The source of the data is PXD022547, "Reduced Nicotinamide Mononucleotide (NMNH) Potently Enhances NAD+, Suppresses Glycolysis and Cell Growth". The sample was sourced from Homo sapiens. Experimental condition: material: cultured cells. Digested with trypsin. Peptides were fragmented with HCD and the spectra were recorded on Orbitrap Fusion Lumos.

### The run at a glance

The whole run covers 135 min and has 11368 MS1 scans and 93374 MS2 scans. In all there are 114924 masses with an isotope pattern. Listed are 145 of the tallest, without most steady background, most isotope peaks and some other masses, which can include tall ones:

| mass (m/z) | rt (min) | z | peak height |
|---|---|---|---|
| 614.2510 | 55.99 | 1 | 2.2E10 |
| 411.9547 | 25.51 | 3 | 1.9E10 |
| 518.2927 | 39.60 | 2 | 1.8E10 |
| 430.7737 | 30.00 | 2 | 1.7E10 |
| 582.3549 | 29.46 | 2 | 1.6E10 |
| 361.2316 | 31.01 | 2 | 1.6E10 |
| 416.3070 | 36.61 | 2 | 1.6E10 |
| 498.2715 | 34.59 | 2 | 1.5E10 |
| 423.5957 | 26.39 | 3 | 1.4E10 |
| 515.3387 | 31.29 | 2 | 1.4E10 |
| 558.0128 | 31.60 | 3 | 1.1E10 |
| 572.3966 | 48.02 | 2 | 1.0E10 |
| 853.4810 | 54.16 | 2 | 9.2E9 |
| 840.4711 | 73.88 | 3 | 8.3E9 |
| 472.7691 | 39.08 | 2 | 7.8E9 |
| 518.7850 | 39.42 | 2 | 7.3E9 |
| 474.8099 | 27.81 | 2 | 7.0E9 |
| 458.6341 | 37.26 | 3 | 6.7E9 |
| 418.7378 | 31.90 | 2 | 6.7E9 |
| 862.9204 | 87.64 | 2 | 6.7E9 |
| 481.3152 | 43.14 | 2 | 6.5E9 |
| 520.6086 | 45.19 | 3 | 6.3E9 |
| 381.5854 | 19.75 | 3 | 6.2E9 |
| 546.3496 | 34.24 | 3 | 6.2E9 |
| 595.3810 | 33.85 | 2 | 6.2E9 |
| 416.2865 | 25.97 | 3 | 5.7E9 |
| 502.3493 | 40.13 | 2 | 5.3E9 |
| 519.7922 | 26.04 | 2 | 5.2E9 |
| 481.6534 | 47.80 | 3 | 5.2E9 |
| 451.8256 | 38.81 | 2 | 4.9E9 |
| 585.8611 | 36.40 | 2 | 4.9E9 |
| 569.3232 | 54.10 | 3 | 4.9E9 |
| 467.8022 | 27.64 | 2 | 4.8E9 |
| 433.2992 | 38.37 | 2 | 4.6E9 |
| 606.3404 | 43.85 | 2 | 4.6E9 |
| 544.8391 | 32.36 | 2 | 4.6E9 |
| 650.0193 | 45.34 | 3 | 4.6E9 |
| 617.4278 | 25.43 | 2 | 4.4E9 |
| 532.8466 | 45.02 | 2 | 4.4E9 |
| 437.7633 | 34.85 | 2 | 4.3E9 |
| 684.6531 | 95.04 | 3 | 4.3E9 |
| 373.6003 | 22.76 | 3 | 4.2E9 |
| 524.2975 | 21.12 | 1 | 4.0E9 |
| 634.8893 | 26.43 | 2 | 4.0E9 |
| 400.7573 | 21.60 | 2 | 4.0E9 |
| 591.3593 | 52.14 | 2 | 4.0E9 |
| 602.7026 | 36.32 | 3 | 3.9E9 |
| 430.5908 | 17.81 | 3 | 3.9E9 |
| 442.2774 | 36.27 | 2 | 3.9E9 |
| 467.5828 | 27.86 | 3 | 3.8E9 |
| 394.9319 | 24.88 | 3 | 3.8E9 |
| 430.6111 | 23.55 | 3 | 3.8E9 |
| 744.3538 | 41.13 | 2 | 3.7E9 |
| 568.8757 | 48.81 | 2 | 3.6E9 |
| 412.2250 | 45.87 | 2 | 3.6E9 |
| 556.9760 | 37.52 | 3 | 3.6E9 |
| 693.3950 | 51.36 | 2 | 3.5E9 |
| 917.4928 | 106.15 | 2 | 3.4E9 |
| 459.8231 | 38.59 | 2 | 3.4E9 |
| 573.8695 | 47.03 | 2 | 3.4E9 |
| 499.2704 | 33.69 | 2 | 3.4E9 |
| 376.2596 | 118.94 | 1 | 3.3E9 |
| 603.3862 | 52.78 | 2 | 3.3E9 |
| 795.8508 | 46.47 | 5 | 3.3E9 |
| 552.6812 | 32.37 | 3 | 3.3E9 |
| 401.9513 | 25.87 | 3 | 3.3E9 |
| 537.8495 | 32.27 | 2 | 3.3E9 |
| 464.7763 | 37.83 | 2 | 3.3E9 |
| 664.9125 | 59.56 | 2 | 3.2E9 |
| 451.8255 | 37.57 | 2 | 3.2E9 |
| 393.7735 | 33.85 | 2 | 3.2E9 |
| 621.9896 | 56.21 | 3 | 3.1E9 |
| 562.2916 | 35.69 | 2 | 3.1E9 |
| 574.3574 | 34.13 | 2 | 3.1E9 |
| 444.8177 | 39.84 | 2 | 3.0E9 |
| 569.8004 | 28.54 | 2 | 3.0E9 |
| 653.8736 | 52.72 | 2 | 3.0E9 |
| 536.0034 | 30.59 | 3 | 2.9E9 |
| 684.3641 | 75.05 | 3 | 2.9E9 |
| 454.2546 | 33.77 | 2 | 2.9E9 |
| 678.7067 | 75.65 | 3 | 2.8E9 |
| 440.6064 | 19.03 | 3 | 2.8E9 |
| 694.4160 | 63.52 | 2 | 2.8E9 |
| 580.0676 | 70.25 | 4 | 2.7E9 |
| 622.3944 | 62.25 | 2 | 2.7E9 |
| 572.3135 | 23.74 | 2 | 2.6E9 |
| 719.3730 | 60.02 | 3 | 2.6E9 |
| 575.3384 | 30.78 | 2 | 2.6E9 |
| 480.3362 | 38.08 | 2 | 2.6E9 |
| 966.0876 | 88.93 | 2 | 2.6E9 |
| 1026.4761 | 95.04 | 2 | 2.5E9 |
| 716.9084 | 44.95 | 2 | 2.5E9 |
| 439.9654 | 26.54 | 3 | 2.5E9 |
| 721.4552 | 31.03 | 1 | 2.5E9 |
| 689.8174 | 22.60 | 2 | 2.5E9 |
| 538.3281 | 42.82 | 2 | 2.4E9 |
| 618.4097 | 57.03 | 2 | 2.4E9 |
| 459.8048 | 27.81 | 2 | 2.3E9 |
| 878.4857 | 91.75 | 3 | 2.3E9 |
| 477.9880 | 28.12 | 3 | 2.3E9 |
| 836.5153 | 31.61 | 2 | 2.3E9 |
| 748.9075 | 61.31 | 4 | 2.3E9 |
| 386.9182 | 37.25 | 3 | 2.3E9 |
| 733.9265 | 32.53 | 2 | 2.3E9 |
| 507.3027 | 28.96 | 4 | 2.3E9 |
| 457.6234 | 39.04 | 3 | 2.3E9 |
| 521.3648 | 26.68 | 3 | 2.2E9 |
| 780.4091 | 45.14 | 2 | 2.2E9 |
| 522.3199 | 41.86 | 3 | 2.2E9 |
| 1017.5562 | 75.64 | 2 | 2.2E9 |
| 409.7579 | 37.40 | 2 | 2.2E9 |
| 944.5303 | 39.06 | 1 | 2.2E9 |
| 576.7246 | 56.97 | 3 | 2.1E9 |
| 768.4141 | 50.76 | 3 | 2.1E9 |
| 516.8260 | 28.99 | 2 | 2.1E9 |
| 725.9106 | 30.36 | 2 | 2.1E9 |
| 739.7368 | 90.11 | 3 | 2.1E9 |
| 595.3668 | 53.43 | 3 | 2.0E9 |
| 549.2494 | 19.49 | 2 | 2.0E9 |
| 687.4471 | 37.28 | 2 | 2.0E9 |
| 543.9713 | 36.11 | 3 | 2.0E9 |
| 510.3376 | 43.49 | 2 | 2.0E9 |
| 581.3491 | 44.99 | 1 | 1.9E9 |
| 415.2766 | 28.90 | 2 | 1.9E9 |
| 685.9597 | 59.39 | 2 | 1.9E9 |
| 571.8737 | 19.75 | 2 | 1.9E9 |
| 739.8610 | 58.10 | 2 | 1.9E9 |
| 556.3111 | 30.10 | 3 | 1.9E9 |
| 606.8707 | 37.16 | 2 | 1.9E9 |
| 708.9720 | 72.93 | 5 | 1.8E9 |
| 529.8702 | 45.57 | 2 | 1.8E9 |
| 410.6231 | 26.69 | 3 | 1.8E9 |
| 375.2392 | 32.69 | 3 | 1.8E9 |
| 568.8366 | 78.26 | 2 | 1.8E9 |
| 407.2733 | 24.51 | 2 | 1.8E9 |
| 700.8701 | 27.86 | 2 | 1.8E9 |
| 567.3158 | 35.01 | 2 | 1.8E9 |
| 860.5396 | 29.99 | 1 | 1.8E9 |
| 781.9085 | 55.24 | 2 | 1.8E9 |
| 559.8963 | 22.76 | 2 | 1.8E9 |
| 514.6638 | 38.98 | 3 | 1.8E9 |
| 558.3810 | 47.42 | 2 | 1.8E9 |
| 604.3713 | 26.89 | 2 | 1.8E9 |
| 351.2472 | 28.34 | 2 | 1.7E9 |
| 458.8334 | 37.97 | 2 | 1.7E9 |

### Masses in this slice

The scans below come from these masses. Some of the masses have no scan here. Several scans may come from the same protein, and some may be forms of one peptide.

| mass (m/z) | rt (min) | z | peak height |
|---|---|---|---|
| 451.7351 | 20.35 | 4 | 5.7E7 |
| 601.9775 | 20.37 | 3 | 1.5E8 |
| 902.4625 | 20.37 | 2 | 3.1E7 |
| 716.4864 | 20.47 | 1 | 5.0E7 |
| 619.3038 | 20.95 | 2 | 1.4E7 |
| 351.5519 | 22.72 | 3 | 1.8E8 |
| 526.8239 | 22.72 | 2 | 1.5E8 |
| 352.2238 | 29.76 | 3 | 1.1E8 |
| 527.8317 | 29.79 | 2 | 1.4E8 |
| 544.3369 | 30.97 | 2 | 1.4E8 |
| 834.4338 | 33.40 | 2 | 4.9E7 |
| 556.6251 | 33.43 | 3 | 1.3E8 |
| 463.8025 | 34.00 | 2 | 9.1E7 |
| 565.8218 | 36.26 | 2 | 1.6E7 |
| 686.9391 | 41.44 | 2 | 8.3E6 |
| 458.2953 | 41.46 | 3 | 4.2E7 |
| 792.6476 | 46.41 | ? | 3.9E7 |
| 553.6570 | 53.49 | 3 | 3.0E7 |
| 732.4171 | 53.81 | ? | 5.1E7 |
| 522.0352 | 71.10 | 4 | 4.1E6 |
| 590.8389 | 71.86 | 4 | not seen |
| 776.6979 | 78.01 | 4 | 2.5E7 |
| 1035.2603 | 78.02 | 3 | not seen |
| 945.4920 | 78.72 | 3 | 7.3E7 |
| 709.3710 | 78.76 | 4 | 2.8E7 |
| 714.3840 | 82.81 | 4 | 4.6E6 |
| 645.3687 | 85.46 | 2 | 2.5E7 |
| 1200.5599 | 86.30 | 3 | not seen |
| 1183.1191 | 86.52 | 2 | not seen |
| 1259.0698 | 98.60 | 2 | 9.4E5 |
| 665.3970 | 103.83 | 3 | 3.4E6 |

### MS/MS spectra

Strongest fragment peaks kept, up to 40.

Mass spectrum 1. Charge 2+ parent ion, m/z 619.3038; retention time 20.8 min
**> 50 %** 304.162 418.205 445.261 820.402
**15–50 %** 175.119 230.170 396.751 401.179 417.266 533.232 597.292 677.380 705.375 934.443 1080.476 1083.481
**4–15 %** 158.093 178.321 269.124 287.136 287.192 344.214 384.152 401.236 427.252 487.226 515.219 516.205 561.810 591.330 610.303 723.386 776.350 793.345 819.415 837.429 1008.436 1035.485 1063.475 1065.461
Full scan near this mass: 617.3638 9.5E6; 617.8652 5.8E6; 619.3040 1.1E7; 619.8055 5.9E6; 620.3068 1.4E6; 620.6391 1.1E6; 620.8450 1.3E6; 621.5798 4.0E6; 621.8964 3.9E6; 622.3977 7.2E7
Best match: [TMT6plex]-GGTPYN[Deamidated]NER [0.80] or [TMT6plex]-GGTPYNN[Deamidated]ER [0.15]
From: Cation-independent mannose-6-phosphate receptor (IGF2R, P11717)
Matched peaks (top candidate): y1-NH3+ at 158.093, y1+ at 175.119, whole tag at 230.170, y2-NH3+ at 287.136, b1+ at 287.192, y2+ at 304.162, b2+ at 344.214, y3-NH3+ at 401.179, a3+ at 417.266, y3+ at 418.205, b3-H2O+ at 427.252, b3+ at 445.261, y4-H2O+ at 515.219, y4-NH3+ at 516.205, y4+ at 533.232, prec-H2O++ at 610.303, a5+ at 677.380, b5+ at 705.375, y6+ at 793.345, b6+ at 820.402, b7+ at 934.443

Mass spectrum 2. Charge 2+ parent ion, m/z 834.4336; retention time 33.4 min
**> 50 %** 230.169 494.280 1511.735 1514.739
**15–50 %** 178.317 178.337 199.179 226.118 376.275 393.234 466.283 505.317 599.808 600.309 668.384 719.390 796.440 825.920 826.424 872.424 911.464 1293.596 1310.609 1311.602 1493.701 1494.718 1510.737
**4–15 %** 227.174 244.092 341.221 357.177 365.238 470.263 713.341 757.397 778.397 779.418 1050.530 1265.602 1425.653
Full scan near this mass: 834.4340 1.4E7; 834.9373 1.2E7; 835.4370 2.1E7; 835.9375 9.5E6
Best match: ILNEMRDQYEK[TMT6plex] [0.99]
From: Keratin, type I cytoskeletal 17 (KRT17, Q04695) (or a close relative), a common contaminant
Matched peaks: a2+ at 199.179, b2+ at 227.174, whole tag at 230.169, b3+ at 341.221, internal LNE at 357.177, y1+ at 376.275, b4+ at 470.263, y2+ at 505.317, y7++ at 599.808, y7++ 13C at 600.309, y3+ at 668.384, b6+ at 757.397, y4-NH3+ at 779.418, y4+ at 796.440, prec-NH3++ at 825.920, prec-NH3++ 13C at 826.424, b7+ at 872.424, y5+ at 911.464, y6-NH3+ at 1050.530, y8-NH3+ at 1310.609

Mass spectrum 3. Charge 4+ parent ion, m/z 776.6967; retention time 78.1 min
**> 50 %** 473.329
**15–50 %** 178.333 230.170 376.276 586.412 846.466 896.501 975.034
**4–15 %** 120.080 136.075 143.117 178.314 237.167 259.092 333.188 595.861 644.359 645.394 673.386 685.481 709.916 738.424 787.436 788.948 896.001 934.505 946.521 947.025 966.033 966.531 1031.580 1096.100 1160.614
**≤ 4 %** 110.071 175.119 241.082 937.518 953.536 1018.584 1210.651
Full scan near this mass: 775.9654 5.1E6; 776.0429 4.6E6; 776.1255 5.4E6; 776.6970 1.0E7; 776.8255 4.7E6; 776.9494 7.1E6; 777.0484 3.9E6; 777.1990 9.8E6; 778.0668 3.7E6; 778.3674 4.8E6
Best match: [TMT6plex]-SGSATLSK[TMT6plex]VEGTDVTGIEEVVIPK[TMT6plex] [0.99]
From: Small ribosomal subunit protein mS39 (PTCD3, Q96EY7)
Matched peaks: whole tag at 230.170, y2++ at 237.167, internal EE-H2O at 241.082, internal EE at 259.092, y1+ at 376.276, y2+ at 473.329, y3+ at 586.412, b8++ at 595.861, b9++ at 645.394, y4+ at 685.481, b10++ at 709.916, b11++ at 738.424, b12++ at 788.948, b13++ at 846.466, b14++ at 896.001, b14++ 13C at 896.501, b15-H2O++ at 937.518, b15++ at 946.521, b15++ 13C at 947.025, b16-H2O++ at 966.033, b16-NH3++ at 966.531, b16++ at 975.034, b17++ at 1031.580, b18++ at 1096.100, b19++ at 1160.614

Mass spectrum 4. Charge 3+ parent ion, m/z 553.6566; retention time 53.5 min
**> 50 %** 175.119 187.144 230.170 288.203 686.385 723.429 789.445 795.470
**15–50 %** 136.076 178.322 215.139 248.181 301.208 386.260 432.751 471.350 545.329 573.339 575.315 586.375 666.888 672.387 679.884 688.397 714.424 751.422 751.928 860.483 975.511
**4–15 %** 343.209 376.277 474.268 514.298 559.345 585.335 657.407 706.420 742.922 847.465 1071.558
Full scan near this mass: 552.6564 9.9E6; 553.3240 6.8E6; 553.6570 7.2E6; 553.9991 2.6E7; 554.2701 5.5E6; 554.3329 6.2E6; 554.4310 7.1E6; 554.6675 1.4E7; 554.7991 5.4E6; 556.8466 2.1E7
Best match: [TMT6plex]-APFYRPLAPELR [0.99]
From: RCC1 domain-containing protein 1 (RCCD1, A6NED2)
Matched peaks: immonium Y at 136.076, y1+ at 175.119, whole tag at 230.170, y2+ at 288.203, b1+ at 301.208, b5++ at 432.751, y4+ at 514.298, b3+ at 545.329, b8++ at 573.339, y5+ at 585.335, y11++ at 679.884, b10++ at 686.385, b11++ at 742.922, y7+ at 795.470, b5-NH3+ at 847.465

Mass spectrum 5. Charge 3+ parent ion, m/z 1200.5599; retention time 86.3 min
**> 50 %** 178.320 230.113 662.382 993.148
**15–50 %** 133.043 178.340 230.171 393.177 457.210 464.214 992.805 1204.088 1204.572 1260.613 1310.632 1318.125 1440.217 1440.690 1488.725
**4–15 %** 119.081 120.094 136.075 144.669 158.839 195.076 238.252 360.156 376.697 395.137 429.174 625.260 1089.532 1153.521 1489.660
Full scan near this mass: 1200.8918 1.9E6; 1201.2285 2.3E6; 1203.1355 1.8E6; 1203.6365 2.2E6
Best match: TQYAC[Carbamidomethyl]PPFDLTEC[Carbamidomethyl]SFK[TMT6plex]DGAGNSFDLSSLSR [0.90]
From: Cation-independent mannose-6-phosphate receptor (IGF2R, P11717)
Matched peaks: immonium C(cam) at 133.043, immonium Y at 136.075, b2+ at 230.113, whole tag at 230.171, internal PFD at 360.156, b3+ at 393.177, internal YAC[Carbamidomethyl] at 395.137, internal PPFD at 457.210, b4+ at 464.214, y6+ at 662.382, y21++ at 1260.613, y13+ at 1310.632, y22++ at 1318.125, y25++ at 1488.725

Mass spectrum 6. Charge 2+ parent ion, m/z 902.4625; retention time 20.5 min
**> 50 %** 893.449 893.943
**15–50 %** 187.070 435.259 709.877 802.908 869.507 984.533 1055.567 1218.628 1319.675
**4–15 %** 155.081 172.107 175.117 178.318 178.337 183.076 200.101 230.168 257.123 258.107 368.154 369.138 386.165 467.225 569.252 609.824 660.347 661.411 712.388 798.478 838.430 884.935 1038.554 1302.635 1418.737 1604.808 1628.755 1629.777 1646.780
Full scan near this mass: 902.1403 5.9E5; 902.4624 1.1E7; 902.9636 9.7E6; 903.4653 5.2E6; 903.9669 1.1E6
Best match: QAGEVTYADAHK[TMT6plex]ER [0.99]
From: Serine/arginine-rich splicing factor 6 (SRSF6, Q13247)
Matched peaks: a2+ at 172.107, y1+ at 175.117, b2-NH3+ at 183.076, internal GE at 187.070, b2+ at 200.101, whole tag at 230.168, b3+ at 257.123, internal AGE at 258.107, b4-H2O+ at 368.154, b4-NH3+ at 369.138, b4+ at 386.165, b5-H2O+ at 467.225, b6-NH3+ at 569.252, y8++ at 609.824, y9++ at 660.347, y3+ at 661.411, y10++ at 709.877, y4+ at 798.478, y12++ at 802.908, y13++ at 838.430, y5+ at 869.507, prec-H2O++ at 893.449, prec-NH3++ at 893.943, y6+ at 984.533, y7-NH3+ at 1038.554, y7+ at 1055.567, y8+ at 1218.628, y9-NH3+ at 1302.635, y9+ at 1319.675, y10+ at 1418.737, y12+ at 1604.808, b13+ at 1629.777

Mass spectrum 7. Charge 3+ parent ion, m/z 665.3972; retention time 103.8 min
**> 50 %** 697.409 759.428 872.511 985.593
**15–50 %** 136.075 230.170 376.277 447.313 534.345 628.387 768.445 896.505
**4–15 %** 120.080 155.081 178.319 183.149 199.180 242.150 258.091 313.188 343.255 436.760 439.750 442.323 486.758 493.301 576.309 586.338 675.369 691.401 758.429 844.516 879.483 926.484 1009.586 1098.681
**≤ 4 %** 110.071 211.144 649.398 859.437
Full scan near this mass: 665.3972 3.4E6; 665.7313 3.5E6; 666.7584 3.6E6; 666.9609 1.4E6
Best match: [TMT6plex]-LVADMLLIQAYSAK[TMT6plex] [0.99]
From: Nesprin-2 (SYNE2, Q8WXH0)
Matched peaks: immonium Y at 136.075, whole tag at 230.170, internal IQ at 242.150, internal IQA at 313.188, b1+ at 343.255, y1+ at 376.277, y6-H2O++ at 439.750, b2+ at 442.323, y2+ at 447.313, y3+ at 534.345, b4+ at 628.387, y4+ at 697.409, b5+ at 759.428, y5+ at 768.445, a6+ at 844.516, b6+ at 872.511, y6-NH3+ at 879.483, y6+ at 896.505, b7+ at 985.593, y7+ at 1009.586, b8+ at 1098.681

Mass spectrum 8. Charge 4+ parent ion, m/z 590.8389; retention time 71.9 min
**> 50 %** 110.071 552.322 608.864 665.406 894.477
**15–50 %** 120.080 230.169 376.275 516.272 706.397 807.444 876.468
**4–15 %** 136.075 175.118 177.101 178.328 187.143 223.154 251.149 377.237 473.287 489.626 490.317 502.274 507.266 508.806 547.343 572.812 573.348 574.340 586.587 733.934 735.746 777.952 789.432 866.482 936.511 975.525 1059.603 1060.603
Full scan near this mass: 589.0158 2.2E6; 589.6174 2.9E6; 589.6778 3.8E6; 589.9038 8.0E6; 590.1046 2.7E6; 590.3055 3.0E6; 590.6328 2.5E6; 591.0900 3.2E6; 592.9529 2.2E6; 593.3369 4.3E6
Best match: [TMT6plex]-FLTDTSHLLSAVK[TMT6plex]GQER [0.99]
From: Nesprin-2 (SYNE2, Q8WXH0)
Matched peaks: immonium H at 110.071, immonium F at 120.080, y1+ at 175.118, internal HL-CO at 223.154, whole tag at 230.169, internal HL at 251.149, b1+ at 377.237, y6++ at 473.287, y11+++ at 489.626, b2+ at 490.317, b7-H2O++ at 507.266, y7++ at 508.806, b7++ at 516.272, y8++ at 552.322, b8++ at 572.812, prec-NH3++++ at 586.587, y9++ at 608.864, y10++ at 665.406, b4+ at 706.397, y11++ at 733.934, b5-H2O+ at 789.432, b5+ at 807.444, a6+ at 866.482, b6-H2O+ at 876.468, b6+ at 894.477

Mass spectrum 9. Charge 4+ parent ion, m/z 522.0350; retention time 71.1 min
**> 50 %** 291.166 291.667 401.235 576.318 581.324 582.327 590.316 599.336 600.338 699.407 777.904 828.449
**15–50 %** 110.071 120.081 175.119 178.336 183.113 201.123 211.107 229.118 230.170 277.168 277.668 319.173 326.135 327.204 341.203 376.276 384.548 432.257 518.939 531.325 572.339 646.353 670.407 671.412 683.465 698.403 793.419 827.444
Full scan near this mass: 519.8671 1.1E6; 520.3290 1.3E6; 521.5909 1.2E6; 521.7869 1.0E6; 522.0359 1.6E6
Best match: [TMT6plex]-INDRWQHLFDVIGSR [0.99]
From: Nesprin-2 (SYNE2, Q8WXH0)
Matched peaks: immonium H at 110.071, immonium F at 120.081, y1+ at 175.119, whole tag at 230.170, y3+ at 319.173, y4+ at 432.257, b10+++ at 518.939, y5+ at 531.325, b7++ at 590.316, y6+ at 646.353, b10++ at 777.904, y7+ at 793.419, b11++ at 827.444

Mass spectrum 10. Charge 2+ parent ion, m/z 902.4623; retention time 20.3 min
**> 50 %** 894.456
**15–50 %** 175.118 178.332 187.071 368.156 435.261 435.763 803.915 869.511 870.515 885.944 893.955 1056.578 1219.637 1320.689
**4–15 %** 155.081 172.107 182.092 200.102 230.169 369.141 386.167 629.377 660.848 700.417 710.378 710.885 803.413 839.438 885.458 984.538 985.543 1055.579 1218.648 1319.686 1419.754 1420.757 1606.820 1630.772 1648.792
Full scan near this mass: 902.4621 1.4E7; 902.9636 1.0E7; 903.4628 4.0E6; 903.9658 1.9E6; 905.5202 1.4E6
The same precursor as scan 6 and at about the same time. Shared peaks include that scan's b2+, b4+, y1+, y5+, y6+, y7+, y8+ and y9+.
Best match: QAGEVTYADAHK[TMT6plex]ER [0.99]
From: Serine/arginine-rich splicing factor 6 (SRSF6, Q13247)
Matched peaks: a2+ at 172.107, y1+ at 175.118, b2-H2O+ at 182.092, b2+ at 200.102, whole tag at 230.169, b4-H2O+ at 368.156, b4-NH3+ at 369.141, b4+ at 386.167, y5+ at 869.511, prec-NH3++ at 893.955, y6+ at 984.538, y7+ at 1055.579, y8+ at 1218.648, y9+ at 1319.686

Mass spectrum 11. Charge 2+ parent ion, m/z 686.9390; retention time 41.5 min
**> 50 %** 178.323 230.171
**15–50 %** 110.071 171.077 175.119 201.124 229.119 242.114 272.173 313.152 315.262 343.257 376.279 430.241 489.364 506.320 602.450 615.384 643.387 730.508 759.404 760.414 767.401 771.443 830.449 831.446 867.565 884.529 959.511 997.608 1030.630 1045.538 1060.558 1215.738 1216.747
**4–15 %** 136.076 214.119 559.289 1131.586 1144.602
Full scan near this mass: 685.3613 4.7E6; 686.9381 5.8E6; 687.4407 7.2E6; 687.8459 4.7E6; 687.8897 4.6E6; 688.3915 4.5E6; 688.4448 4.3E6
Best match: [TMT6plex]-LYHQLIK[TMT6plex] [0.99]
From: Nesprin-2 (SYNE2, Q8WXH0)
Matched peaks: immonium H at 110.071, immonium Y at 136.076, whole tag at 230.171, a1+ at 315.262, b1+ at 343.257, y1+ at 376.279, y2+ at 489.364, b2+ at 506.320, y3+ at 602.450, a3+ at 615.384, b3+ at 643.387, y4+ at 730.508, b4+ at 771.443, y5+ at 867.565, b5+ at 884.529, b6+ at 997.608, y6+ at 1030.630

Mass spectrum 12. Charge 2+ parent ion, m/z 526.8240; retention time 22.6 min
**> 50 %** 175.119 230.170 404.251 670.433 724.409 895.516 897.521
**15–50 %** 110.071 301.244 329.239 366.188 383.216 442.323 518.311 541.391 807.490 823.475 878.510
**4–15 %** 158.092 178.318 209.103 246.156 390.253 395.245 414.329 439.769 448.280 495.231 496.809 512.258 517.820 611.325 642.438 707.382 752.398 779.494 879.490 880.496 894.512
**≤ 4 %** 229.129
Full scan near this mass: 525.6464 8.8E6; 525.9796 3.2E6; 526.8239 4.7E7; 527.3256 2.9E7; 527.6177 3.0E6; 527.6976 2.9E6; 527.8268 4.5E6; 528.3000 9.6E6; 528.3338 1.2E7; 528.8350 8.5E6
Best match: [TMT6plex]-VIVEHAR [0.99]
From: Serine/arginine-rich splicing factor 6 (SRSF6, Q13247) (or a close relative)
Matched peaks: immonium H at 110.071, y1-NH3+ at 158.092, y1+ at 175.119, internal HA at 209.103, y2-NH3+ at 229.129, whole tag at 230.170, y2+ at 246.156, a1+ at 301.244, b1+ at 329.239, y3-NH3+ at 366.188, y3+ at 383.216, b5-H2O++ at 395.245, b5++ at 404.251, a2+ at 414.329, b6++ at 439.769, b2+ at 442.323, y4-NH3+ at 495.231, y4+ at 512.258, prec-H2O++ at 517.820, prec-NH3++ at 518.311, b3+ at 541.391, y5+ at 611.325, a4+ at 642.438, b4+ at 670.433, y6-NH3+ at 707.382, y6+ at 724.409, a5+ at 779.494, b5+ at 807.490

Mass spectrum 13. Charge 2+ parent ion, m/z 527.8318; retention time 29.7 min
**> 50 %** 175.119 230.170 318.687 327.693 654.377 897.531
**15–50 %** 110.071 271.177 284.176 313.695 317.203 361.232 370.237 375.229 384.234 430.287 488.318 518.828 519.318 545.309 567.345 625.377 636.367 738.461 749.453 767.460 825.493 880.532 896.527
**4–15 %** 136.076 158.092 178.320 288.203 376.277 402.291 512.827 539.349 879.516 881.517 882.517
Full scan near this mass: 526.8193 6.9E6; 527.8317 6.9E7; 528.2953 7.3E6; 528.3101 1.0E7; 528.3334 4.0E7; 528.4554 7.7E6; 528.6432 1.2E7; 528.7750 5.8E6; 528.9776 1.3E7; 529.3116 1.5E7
Best match: [TMT6plex]-SLHSIIR [0.99]
From: Tubulin--tyrosine ligase-like protein 12 (TTLL12, Q14166)
Matched peaks: immonium H at 110.071, y1-NH3+ at 158.092, y1+ at 175.119, whole tag at 230.170, y2-NH3+ at 271.177, y2+ at 288.203, b1+ at 317.203, b4-H2O++ at 318.687, b4++ at 327.693, b5-H2O++ at 375.229, b5++ at 384.234, a2+ at 402.291, b2+ at 430.287, y4+ at 488.318, prec-H2O++ at 518.828, prec-NH3++ at 519.318, a3+ at 539.349, b3+ at 567.345, y5+ at 625.377, b4-H2O+ at 636.367, b4+ at 654.377, y6+ at 738.461, b5-H2O+ at 749.453, b5+ at 767.460

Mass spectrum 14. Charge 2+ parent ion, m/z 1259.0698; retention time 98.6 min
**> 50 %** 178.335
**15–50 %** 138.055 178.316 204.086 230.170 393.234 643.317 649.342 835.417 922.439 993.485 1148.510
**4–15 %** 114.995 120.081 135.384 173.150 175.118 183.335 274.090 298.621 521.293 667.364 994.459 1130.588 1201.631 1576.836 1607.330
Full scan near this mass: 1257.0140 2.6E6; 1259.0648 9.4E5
Best match: [TMT6plex]-YQGAADSAPYDWFGDFSSFR with an M+1 precursor [0.90]
From: EEF1A lysine methyltransferase 4 (EEF1AKMT4, P0DPD7) (or a close relative)
Matched peaks: immonium F at 120.081, y1+ at 175.118, whole tag at 230.170, b1+ at 393.234, b2+ at 521.293, y5+ at 643.317, b4+ at 649.342, b6+ at 835.417, b7+ at 922.439, b8+ at 993.485, y9+ at 1148.510

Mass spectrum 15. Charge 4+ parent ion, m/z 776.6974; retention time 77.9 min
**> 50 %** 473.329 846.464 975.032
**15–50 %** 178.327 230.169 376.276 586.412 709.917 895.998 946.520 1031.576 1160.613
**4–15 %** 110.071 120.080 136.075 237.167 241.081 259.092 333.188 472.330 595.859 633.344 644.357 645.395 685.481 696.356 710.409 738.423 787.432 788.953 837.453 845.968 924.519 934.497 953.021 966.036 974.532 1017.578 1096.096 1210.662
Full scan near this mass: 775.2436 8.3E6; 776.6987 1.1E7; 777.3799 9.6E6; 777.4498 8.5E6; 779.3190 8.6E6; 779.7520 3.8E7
The same precursor as scan 3 and at about the same time. Shared peaks include that scan's b17++, b18++, b19++, y1+, y2+, y2++, y3+ and y4+.
Best match: [TMT6plex]-SGSATLSK[TMT6plex]VEGTDVTGIEEVVIPK[TMT6plex] [0.99]
From: Small ribosomal subunit protein mS39 (PTCD3, Q96EY7)
Matched peaks: whole tag at 230.169, y2++ at 237.167, internal EE-H2O at 241.081, internal EE at 259.092, y1+ at 376.276, y2+ at 473.329, y3+ at 586.412, b8++ at 595.859, b5+ at 633.344, b9++ at 645.395, y4+ at 685.481, b10++ at 709.917, b11++ at 738.423, b12++ at 788.953, b13-H2O++ at 837.453, b13++ at 846.464, b14++ at 895.998, b15++ at 946.520, b16-H2O++ at 966.036, b16++ at 975.032, b17++ at 1031.576, b18++ at 1096.096, b19++ at 1160.613

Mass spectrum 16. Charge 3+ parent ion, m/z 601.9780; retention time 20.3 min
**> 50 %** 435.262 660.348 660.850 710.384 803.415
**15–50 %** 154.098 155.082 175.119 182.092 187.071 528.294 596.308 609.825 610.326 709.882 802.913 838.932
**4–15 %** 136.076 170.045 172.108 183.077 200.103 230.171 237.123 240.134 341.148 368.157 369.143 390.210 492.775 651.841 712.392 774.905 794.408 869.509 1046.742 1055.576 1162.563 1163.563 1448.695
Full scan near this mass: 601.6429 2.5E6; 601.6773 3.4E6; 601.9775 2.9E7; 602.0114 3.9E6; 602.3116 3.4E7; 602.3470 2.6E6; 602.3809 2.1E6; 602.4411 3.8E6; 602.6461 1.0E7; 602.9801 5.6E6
Same neutral mass as scan 6, in a different charge state and at about the same time. Shared peaks include that scan's b2+, y1+, y5+, y7+, y8++, y9++, y10++ and y12++.
Best match: QAGEVTYADAHK[TMT6plex]ER [0.99]
From: Serine/arginine-rich splicing factor 6 (SRSF6, Q13247)
Matched peaks: immonium Y at 136.076, a2+ at 172.108, y1+ at 175.119, b2-H2O+ at 182.092, b2-NH3+ at 183.077, internal GE at 187.071, b2+ at 200.103, whole tag at 230.171, b4-H2O+ at 368.157, b4-NH3+ at 369.143, y5++ at 435.262, y6++ at 492.775, y7++ at 528.294, prec-NH3+++ at 596.308, y8++ at 609.825, y8++ 13C at 610.326, y9-NH3++ at 651.841, y9++ at 660.348, y10++ at 709.882, y12-NH3++ at 794.408, y12++ at 802.913, y5+ at 869.509, y7+ at 1055.576

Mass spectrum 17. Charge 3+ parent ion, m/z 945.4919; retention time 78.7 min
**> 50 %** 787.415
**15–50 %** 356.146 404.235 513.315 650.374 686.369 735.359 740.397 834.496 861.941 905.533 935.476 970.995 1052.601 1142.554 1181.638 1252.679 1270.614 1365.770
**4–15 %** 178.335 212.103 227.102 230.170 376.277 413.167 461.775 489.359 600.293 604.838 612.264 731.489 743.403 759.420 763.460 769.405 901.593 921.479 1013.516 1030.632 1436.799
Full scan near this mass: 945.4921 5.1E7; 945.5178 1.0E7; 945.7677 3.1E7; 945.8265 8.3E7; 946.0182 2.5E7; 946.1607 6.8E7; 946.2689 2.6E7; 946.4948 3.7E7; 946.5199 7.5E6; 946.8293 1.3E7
Best match: [TMT6plex]-SSPGQTPEEGAQALAEFAALHGPALR [0.99]
From: Tubulin--tyrosine ligase-like protein 12 (TTLL12, Q14166)
Matched peaks: internal PE at 227.102, whole tag at 230.170, internal PEE at 356.146, b2+ at 404.235, internal PEEG at 413.167, y5+ at 513.315, internal PEEGAQ at 612.264, y6+ at 650.374, b5+ at 686.369, a6+ at 759.420, y7+ at 763.460, b6-H2O+ at 769.405, b6+ at 787.415, y8+ at 834.496, y9+ at 905.533, b8+ at 1013.516, y10+ at 1052.601, b9+ at 1142.554, y11+ at 1181.638, y12+ at 1252.679, b11+ at 1270.614, y13+ at 1365.770, y14+ at 1436.799

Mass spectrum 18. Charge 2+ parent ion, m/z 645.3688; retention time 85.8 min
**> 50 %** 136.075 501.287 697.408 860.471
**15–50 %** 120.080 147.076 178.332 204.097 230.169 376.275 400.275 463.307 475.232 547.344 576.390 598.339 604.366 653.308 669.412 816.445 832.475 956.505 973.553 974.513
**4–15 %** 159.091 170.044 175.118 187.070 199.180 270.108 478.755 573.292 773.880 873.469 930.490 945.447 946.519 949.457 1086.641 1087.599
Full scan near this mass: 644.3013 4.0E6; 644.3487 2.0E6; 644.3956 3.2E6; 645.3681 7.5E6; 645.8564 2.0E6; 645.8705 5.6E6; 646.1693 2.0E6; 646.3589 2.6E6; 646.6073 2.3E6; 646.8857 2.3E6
Best match: [TMT6plex]-VGDPVYLLGQ [0.99]
From: Mitochondrial amidoxime-reducing component 1 (MTARC1, Q5VT66)
Matched peaks: immonium Y at 136.075, y1+ at 147.076, y2-NH3+ at 187.070, y2+ at 204.097, whole tag at 230.169, internal GDP at 270.108, b3+ at 501.287, b4+ at 598.339, a5+ at 669.412, b5+ at 697.408, a6+ at 832.475, b6+ at 860.471, b7+ at 973.553, b8+ at 1086.641

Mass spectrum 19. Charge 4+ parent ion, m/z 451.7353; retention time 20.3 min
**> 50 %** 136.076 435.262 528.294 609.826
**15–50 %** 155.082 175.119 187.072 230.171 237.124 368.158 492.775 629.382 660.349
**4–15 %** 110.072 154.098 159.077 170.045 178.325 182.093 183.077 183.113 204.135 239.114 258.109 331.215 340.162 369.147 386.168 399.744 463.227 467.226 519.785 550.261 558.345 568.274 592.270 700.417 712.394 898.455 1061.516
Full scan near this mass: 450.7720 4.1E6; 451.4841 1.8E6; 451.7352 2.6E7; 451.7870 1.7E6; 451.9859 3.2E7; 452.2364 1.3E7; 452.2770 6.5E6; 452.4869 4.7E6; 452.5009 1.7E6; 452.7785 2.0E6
The same neutral mass as scan 16, in a different charge state and at about the same time. Shared peaks include scan 16's y1+, y5++, y6++, y7++, y8++ and y9++.
Best match: QAGEVTYADAHK[TMT6plex]ER [0.99]
From: Serine/arginine-rich splicing factor 6 (SRSF6, Q13247)
Matched peaks: immonium H at 110.072, immonium Y at 136.076, internal GE-CO at 159.077, y1+ at 175.119, b2-H2O+ at 182.093, b2-NH3+ at 183.077, internal GE at 187.072, whole tag at 230.171, b3-H2O+ at 239.114, internal AGE at 258.109, y3++ at 331.215, b4-H2O+ at 368.158, b4+ at 386.168, y4++ at 399.744, y5++ at 435.262, b5-H2O+ at 467.226, y6++ at 492.775, y7-NH3++ at 519.785, y7++ at 528.294, b6-H2O+ at 568.274, y8++ at 609.826, y9++ at 660.349

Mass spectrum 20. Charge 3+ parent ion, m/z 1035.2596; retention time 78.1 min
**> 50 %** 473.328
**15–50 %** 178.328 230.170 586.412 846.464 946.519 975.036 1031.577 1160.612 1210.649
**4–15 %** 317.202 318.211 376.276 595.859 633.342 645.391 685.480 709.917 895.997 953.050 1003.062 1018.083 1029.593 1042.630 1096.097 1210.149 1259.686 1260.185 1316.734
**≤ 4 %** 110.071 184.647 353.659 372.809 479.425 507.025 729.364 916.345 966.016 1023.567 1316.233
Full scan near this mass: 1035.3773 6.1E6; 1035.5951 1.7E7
Same neutral mass as scan 3, in a different charge state and at about the same time. Recurring here: scan 3's b16++, b17++, b18++, b19++, y1+, y2+, y3+ and y4+.
Best match: [TMT6plex]-SGSATLSK[TMT6plex]VEGTDVTGIEEVVIPK[TMT6plex] [0.99]
From: Small ribosomal subunit protein mS39 (PTCD3, Q96EY7)
Matched peaks: whole tag at 230.170, b1+ at 317.202, y1+ at 376.276, y2+ at 473.328, y3+ at 586.412, b8++ at 595.859, b5+ at 633.342, b9++ at 645.391, y4+ at 685.480, b10++ at 709.917, b13++ at 846.464, b14++ at 895.997, b15++ at 946.519, b16++ at 975.036, prec-NH3+++ at 1029.593, b17++ at 1031.577, y7+ at 1042.630, b18++ at 1096.097, b19++ at 1160.612, b20++ at 1210.149, b20++ 13C at 1210.649, b21++ at 1259.686, b21++ 13C at 1260.185, b22++ at 1316.233, b22++ 13C at 1316.734

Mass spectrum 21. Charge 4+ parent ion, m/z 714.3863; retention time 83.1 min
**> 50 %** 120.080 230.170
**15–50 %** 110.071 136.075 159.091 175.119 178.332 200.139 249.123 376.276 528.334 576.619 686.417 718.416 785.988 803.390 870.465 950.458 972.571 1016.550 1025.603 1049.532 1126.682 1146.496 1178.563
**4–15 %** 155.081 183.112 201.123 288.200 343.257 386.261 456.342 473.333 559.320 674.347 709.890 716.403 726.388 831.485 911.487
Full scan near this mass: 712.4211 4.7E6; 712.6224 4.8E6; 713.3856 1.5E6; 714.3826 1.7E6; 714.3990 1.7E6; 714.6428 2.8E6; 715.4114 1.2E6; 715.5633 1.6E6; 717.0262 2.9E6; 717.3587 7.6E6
Best match: [TMT6plex]-FWYC[Carbamidomethyl]MEHSK[TMT6plex]PVVLSLETLR with an M+1 precursor [0.85]
From: Nesprin-2 (SYNE2, Q8WXH0)
Matched peaks: immonium H at 110.071, immonium F at 120.080, immonium Y at 136.075, immonium W at 159.091, y1+ at 175.119, whole tag at 230.170, y2+ at 288.200, b9+++ at 576.619, y6+ at 718.416, b3+ at 726.388, y12++ at 785.988, y7+ at 831.485, y10+ at 1126.682, b6+ at 1146.496

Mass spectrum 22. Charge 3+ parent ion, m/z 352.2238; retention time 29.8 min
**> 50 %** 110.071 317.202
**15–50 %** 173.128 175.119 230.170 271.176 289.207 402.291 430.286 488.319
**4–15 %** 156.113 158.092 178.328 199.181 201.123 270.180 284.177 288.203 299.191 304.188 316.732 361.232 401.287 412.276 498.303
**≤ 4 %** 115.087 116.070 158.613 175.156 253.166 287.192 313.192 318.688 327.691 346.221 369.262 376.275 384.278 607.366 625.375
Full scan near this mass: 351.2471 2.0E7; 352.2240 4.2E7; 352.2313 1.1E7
The same neutral mass as scan 13, at another charge and at about the same time. Shared peaks include that scan's b1+, b2+, b4++, y1+, y2+, y4+ and y5+.
Best match: [TMT6plex]-SLHSIIR [0.99]
From: Tubulin--tyrosine ligase-like protein 12 (TTLL12, Q14166)
Matched peaks: immonium H at 110.071, y1-NH3+ at 158.092, internal SI-CO at 173.128, y1+ at 175.119, internal SI at 201.123, whole tag at 230.170, y2-NH3+ at 271.176, b3++ at 284.177, y2+ at 288.203, a1+ at 289.207, y5-H2O++ at 304.188, y5++ at 313.192, b1+ at 317.202, b4-H2O++ at 318.688, b4++ at 327.691, prec-H2O+++ at 346.221, y3+ at 401.287, a2+ at 402.291, b2-H2O+ at 412.276, b2+ at 430.286, y4+ at 488.319, y5-H2O+ at 607.366, y5+ at 625.375

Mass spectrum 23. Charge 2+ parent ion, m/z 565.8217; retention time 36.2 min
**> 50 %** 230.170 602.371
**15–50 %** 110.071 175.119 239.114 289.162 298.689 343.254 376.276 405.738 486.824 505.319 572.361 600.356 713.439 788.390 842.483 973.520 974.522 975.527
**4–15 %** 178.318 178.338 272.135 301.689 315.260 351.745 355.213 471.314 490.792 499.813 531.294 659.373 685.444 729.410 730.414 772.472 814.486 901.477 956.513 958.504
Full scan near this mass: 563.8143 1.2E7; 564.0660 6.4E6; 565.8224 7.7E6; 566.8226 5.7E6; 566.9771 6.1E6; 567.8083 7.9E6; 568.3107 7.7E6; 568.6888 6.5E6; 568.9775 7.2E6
Best match: [TMT6plex]-LQELENR [0.99]
From: Nesprin-2 (SYNE2, Q8WXH0)
Matched peaks: y1+ at 175.119, whole tag at 230.170, y2-NH3+ at 272.135, y2+ at 289.162, a1+ at 315.260, b1+ at 343.254, b2+ at 471.314, y4+ at 531.294, a3+ at 572.361, b3+ at 600.356, a4+ at 685.444, b4+ at 713.439, y6+ at 788.390, a5+ at 814.486, b5+ at 842.483

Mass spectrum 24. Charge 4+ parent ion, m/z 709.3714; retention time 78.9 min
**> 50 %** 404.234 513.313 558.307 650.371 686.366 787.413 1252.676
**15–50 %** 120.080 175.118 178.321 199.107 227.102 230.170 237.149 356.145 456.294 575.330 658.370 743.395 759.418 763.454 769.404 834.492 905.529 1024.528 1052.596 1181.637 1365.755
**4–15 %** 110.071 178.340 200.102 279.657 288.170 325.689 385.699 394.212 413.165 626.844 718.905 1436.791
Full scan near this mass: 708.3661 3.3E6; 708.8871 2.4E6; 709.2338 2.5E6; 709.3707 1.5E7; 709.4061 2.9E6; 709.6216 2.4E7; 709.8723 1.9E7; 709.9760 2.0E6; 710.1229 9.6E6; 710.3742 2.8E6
The same neutral mass as scan 17, in a different charge state and at about the same time. Recurring here: scan 17's y7+, y8+, y9+, y10+, y11+, y12+, y13+ and y14+.
Best match: [TMT6plex]-SSPGQTPEEGAQALAEFAALHGPALR [0.99]
From: Tubulin--tyrosine ligase-like protein 12 (TTLL12, Q14166)
Matched peaks: immonium H at 110.071, immonium F at 120.080, y1+ at 175.118, internal TP at 199.107, internal AQ at 200.102, internal PE at 227.102, whole tag at 230.170, y6++ at 325.689, internal PEE at 356.145, b2+ at 404.234, internal PEEG at 413.165, y4+ at 456.294, y5+ at 513.313, b4+ at 558.307, y12++ at 626.844, y6+ at 650.371, a5+ at 658.370, b5+ at 686.366, y14++ at 718.905, a6+ at 759.418, y7+ at 763.454, b6-H2O+ at 769.404, b6+ at 787.413, y8+ at 834.492, y9+ at 905.529, y20++ at 1024.528, y10+ at 1052.596, y11+ at 1181.637, y12+ at 1252.676, y13+ at 1365.755, y14+ at 1436.791

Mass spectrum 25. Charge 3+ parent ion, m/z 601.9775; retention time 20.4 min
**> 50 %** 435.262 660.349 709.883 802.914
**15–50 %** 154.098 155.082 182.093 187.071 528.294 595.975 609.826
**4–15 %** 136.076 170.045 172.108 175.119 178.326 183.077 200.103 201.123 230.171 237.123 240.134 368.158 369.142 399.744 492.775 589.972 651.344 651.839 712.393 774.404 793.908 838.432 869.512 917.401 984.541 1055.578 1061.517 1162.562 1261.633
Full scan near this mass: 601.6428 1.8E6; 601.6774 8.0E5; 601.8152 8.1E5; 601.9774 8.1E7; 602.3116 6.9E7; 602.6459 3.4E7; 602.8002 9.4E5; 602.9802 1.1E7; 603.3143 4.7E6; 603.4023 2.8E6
Same neutral mass as scan 6, at another charge and at about the same time. Recurring here: that scan's y5+, y6+, y7+, y8++, y9++, y10++, y12++ and y13++.
Best match: QAGEVTYADAHK[TMT6plex]ER [0.99]
From: Serine/arginine-rich splicing factor 6 (SRSF6, Q13247)
Matched peaks: immonium Y at 136.076, a2+ at 172.108, y1+ at 175.119, b2-H2O+ at 182.093, b2-NH3+ at 183.077, internal GE at 187.071, b2+ at 200.103, internal VT at 201.123, whole tag at 230.171, b4-H2O+ at 368.158, b4-NH3+ at 369.142, y4++ at 399.744, y5++ at 435.262, y6++ at 492.775, y7++ at 528.294, prec-H2O+++ at 595.975, y8++ at 609.826, y9-H2O++ at 651.344, y9-NH3++ at 651.839, y9++ at 660.349, y10++ at 709.883, y11++ at 774.404, y12-H2O++ at 793.908, y12++ at 802.914, y13++ at 838.432, y5+ at 869.512, b9-H2O+ at 917.401, y6+ at 984.541, y7+ at 1055.578

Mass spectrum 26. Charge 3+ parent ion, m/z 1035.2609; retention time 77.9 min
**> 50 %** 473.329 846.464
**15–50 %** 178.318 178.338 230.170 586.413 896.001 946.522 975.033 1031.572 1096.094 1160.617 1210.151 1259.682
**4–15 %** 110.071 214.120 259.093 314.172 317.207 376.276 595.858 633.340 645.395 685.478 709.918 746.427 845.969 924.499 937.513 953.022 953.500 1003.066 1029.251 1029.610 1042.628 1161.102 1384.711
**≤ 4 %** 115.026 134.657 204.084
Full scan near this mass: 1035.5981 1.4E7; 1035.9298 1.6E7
Same neutral mass as scan 15, at another charge and at about the same time. The peaks in common include scan 15's b16++, b17++, b18++, b19++, y1+, y2+, y3+ and y4+.
Best match: [TMT6plex]-SGSATLSK[TMT6plex]VEGTDVTGIEEVVIPK[TMT6plex] [0.99]
From: Small ribosomal subunit protein mS39 (PTCD3, Q96EY7)
Matched peaks: whole tag at 230.170, internal EE at 259.093, y1+ at 376.276, y2+ at 473.329, y3+ at 586.413, b8++ at 595.858, b5+ at 633.340, b9++ at 645.395, y4+ at 685.478, b10++ at 709.918, b6+ at 746.427, b13++ at 846.464, b14++ at 896.001, b15-H2O++ at 937.513, b15++ at 946.522, b16++ at 975.033, prec-H2O+++ at 1029.251, b17++ at 1031.572, y7+ at 1042.628, b18++ at 1096.094, b19++ at 1160.617, b20++ at 1210.151, b21++ at 1259.682

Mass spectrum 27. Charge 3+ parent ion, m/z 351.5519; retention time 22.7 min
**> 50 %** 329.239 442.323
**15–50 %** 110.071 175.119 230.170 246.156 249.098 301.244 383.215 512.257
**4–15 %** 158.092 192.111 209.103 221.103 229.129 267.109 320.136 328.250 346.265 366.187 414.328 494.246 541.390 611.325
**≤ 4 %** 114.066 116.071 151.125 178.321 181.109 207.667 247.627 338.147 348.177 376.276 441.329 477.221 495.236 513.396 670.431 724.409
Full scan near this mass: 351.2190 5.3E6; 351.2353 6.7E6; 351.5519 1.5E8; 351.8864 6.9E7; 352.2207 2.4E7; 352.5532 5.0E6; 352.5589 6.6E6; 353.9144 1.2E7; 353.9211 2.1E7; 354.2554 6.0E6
The same neutral mass as scan 12, at another charge and at about the same time. Recurring here: scan 12's b3+, b4+, y1+, y2+, y3+, y4+, y5+ and y6+.
Best match: [TMT6plex]-VIVEHAR [0.99]
From: Serine/arginine-rich splicing factor 6 (SRSF6, Q13247) (or a close relative)
Matched peaks: immonium H at 110.071, y1-NH3+ at 158.092, y1+ at 175.119, internal HA-CO at 181.109, y3++ at 192.111, internal HA at 209.103, y2-NH3+ at 229.129, whole tag at 230.170, y2+ at 246.156, y4-H2O++ at 247.627, internal EH-H2O at 249.098, internal EH at 267.109, a1+ at 301.244, internal EHA-H2O at 320.136, b1+ at 329.239, internal EHA at 338.147, y3-NH3+ at 366.187, y3+ at 383.215, a2+ at 414.328, b2+ at 442.323, y4-H2O+ at 494.246, y4+ at 512.257, a3+ at 513.396, b3+ at 541.390, y5+ at 611.325, b4+ at 670.431, y6+ at 724.409

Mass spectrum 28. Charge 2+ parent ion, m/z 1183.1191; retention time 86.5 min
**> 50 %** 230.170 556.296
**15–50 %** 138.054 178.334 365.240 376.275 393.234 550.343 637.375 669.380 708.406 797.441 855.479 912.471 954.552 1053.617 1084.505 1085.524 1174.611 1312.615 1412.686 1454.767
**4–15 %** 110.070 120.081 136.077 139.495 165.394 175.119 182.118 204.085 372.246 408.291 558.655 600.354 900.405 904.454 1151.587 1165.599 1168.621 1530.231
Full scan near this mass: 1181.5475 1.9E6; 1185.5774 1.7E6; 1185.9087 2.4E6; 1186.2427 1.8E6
Best match: [TMT6plex]-YYLQDGDLDVVFASSSK[TMT6plex] [0.99]
From: Cation-independent mannose-6-phosphate receptor (IGF2R, P11717)
Matched peaks: immonium F at 120.081, immonium Y at 136.077, whole tag at 230.170, a1+ at 365.240, y1+ at 376.275, b1+ at 393.234, y3+ at 550.343, b2+ at 556.296, y4+ at 637.375, b3+ at 669.380, y5+ at 708.406, b4+ at 797.441, y6+ at 855.479, b5+ at 912.471, y7+ at 954.552, y8+ at 1053.617, b7+ at 1084.505, y9+ at 1168.621, prec-NH3++ at 1174.611, b9+ at 1312.615

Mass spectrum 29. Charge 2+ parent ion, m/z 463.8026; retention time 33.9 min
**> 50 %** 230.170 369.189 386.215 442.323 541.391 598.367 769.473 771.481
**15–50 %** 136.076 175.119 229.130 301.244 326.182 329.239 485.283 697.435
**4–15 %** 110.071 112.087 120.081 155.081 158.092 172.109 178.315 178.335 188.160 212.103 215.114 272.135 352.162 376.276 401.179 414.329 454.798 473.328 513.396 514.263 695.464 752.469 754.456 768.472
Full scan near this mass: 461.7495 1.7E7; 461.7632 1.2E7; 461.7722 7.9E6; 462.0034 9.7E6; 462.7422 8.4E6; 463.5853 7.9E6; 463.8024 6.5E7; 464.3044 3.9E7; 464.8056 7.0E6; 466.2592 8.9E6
Best match: [TMT6plex]-VLVPGGR [0.99]
From: EEF1A lysine methyltransferase 4 (EEF1AKMT4, P0DPD7)
Matched peaks: immonium R-NH3 at 112.087, internal PG at 155.081, y1-NH3+ at 158.092, y1+ at 175.119, internal PGG at 212.103, y2-NH3+ at 215.114, whole tag at 230.170, y3-NH3+ at 272.135, a1+ at 301.244, b1+ at 329.239, y4-NH3+ at 369.189, y4+ at 386.215, a2+ at 414.329, b2+ at 442.323, prec-H2O++ at 454.798, y5+ at 485.283, a3+ at 513.396, b3+ at 541.391, y6+ at 598.367, b5+ at 695.464

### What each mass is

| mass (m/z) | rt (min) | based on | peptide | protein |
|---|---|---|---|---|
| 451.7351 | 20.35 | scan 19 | QAGEVTYADAHK[TMT6plex]ER | SRSF6 |
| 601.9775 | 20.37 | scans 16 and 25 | QAGEVTYADAHK[TMT6plex]ER | SRSF6 |
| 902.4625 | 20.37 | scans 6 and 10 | QAGEVTYADAHK[TMT6plex]ER | SRSF6 |
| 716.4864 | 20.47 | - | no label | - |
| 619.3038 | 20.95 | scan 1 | [TMT6plex]-GGTPYN[Deamidated]NER (site uncertain) | IGF2R |
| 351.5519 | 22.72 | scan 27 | [TMT6plex]-VIVEHAR | SRSF6 (or a close relative) |
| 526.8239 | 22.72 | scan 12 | [TMT6plex]-VIVEHAR | SRSF6 (or a close relative) |
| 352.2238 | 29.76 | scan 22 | [TMT6plex]-SLHSIIR | TTLL12 |
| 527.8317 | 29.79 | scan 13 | [TMT6plex]-SLHSIIR | TTLL12 |
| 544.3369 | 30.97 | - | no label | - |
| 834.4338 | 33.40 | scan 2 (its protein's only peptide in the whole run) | ILNEMRDQYEK[TMT6plex] | KRT17 (or a close relative), a contaminant (rests on one peptide) |
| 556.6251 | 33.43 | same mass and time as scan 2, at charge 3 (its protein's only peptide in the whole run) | ILNEMRDQYEK[TMT6plex] | KRT17 (or a close relative), a contaminant (rests on one peptide) |
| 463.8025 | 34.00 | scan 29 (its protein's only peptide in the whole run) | [TMT6plex]-VLVPGGR | EEF1AKMT4 (rests on one peptide) |
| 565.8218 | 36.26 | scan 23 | [TMT6plex]-LQELENR | SYNE2 |
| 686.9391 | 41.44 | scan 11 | [TMT6plex]-LYHQLIK[TMT6plex] | SYNE2 |
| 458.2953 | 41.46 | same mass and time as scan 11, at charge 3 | [TMT6plex]-LYHQLIK[TMT6plex] | SYNE2 |
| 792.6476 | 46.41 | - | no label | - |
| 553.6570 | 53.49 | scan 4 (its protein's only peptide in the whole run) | [TMT6plex]-APFYRPLAPELR | RCCD1 (rests on one peptide) |
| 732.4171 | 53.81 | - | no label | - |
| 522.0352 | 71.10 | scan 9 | [TMT6plex]-INDRWQHLFDVIGSR | SYNE2 |
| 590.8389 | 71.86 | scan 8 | [TMT6plex]-FLTDTSHLLSAVK[TMT6plex]GQER | SYNE2 |
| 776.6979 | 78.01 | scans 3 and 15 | [TMT6plex]-SGSATLSK[TMT6plex]VEGTDVTGIEEVVIPK[TMT6plex] | PTCD3 |
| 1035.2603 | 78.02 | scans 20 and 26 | [TMT6plex]-SGSATLSK[TMT6plex]VEGTDVTGIEEVVIPK[TMT6plex] | PTCD3 |
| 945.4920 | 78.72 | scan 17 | [TMT6plex]-SSPGQTPEEGAQALAEFAALHGPALR | TTLL12 |
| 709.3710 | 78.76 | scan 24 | [TMT6plex]-SSPGQTPEEGAQALAEFAALHGPALR | TTLL12 |
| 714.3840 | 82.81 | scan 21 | [TMT6plex]-FWYC[Carbamidomethyl]MEHSK[TMT6plex]PVVLSLETLR with an M+1 precursor | SYNE2 |
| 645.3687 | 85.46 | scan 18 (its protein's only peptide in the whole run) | [TMT6plex]-VGDPVYLLGQ | MTARC1 (rests on one peptide) |
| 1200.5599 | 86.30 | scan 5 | TQYAC[Carbamidomethyl]PPFDLTEC[Carbamidomethyl]SFK[TMT6plex]DGAGNSFDLSSLSR | IGF2R |
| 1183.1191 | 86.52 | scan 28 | [TMT6plex]-YYLQDGDLDVVFASSSK[TMT6plex] | IGF2R |
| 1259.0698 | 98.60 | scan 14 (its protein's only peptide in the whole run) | [TMT6plex]-YQGAADSAPYDWFGDFSSFR with an M+1 precursor | EEF1AKMT4 (or a close relative) (rests on one peptide) |
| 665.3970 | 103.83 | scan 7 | [TMT6plex]-LVADMLLIQAYSAK[TMT6plex] | SYNE2 |

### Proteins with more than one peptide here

- Scans 1, 5 and 28: 3 peptides of Cation-independent mannose-6-phosphate receptor (IGF2R, P11717). These scans cover residues 711-719, 1357-1386 and 2215-2231 of its 2491 residues.
- Scans 6, 10, 12, 16, 19, 25 and 27: 2 peptides of Serine/arginine-rich splicing factor 6 (SRSF6, Q13247). These scans cover residues 65-71 and 132-145 of its 344 residues. 1 of the peptides could also come from a close relative.
- Scans 7, 8, 9, 11, 21 and 23: 6 peptides of Nesprin-2 (SYNE2, Q8WXH0). These scans cover residues 2292-2298, 4645-4651, 4786-4799, 5296-5314, 5715-5731 and 5999-6013 of its 6885 residues.
- Scans 13, 17, 22 and 24: 2 peptides of Tubulin--tyrosine ligase-like protein 12 (TTLL12, Q14166). These scans cover residues 15-40 and 434-440 of its 644 residues.
- Scans 14 and 29: 2 peptides of EEF1A lysine methyltransferase 4 (EEF1AKMT4, P0DPD7). These scans cover residues 30-49 and 164-170 of its 255 residues. 1 of the peptides could also come from a close relative.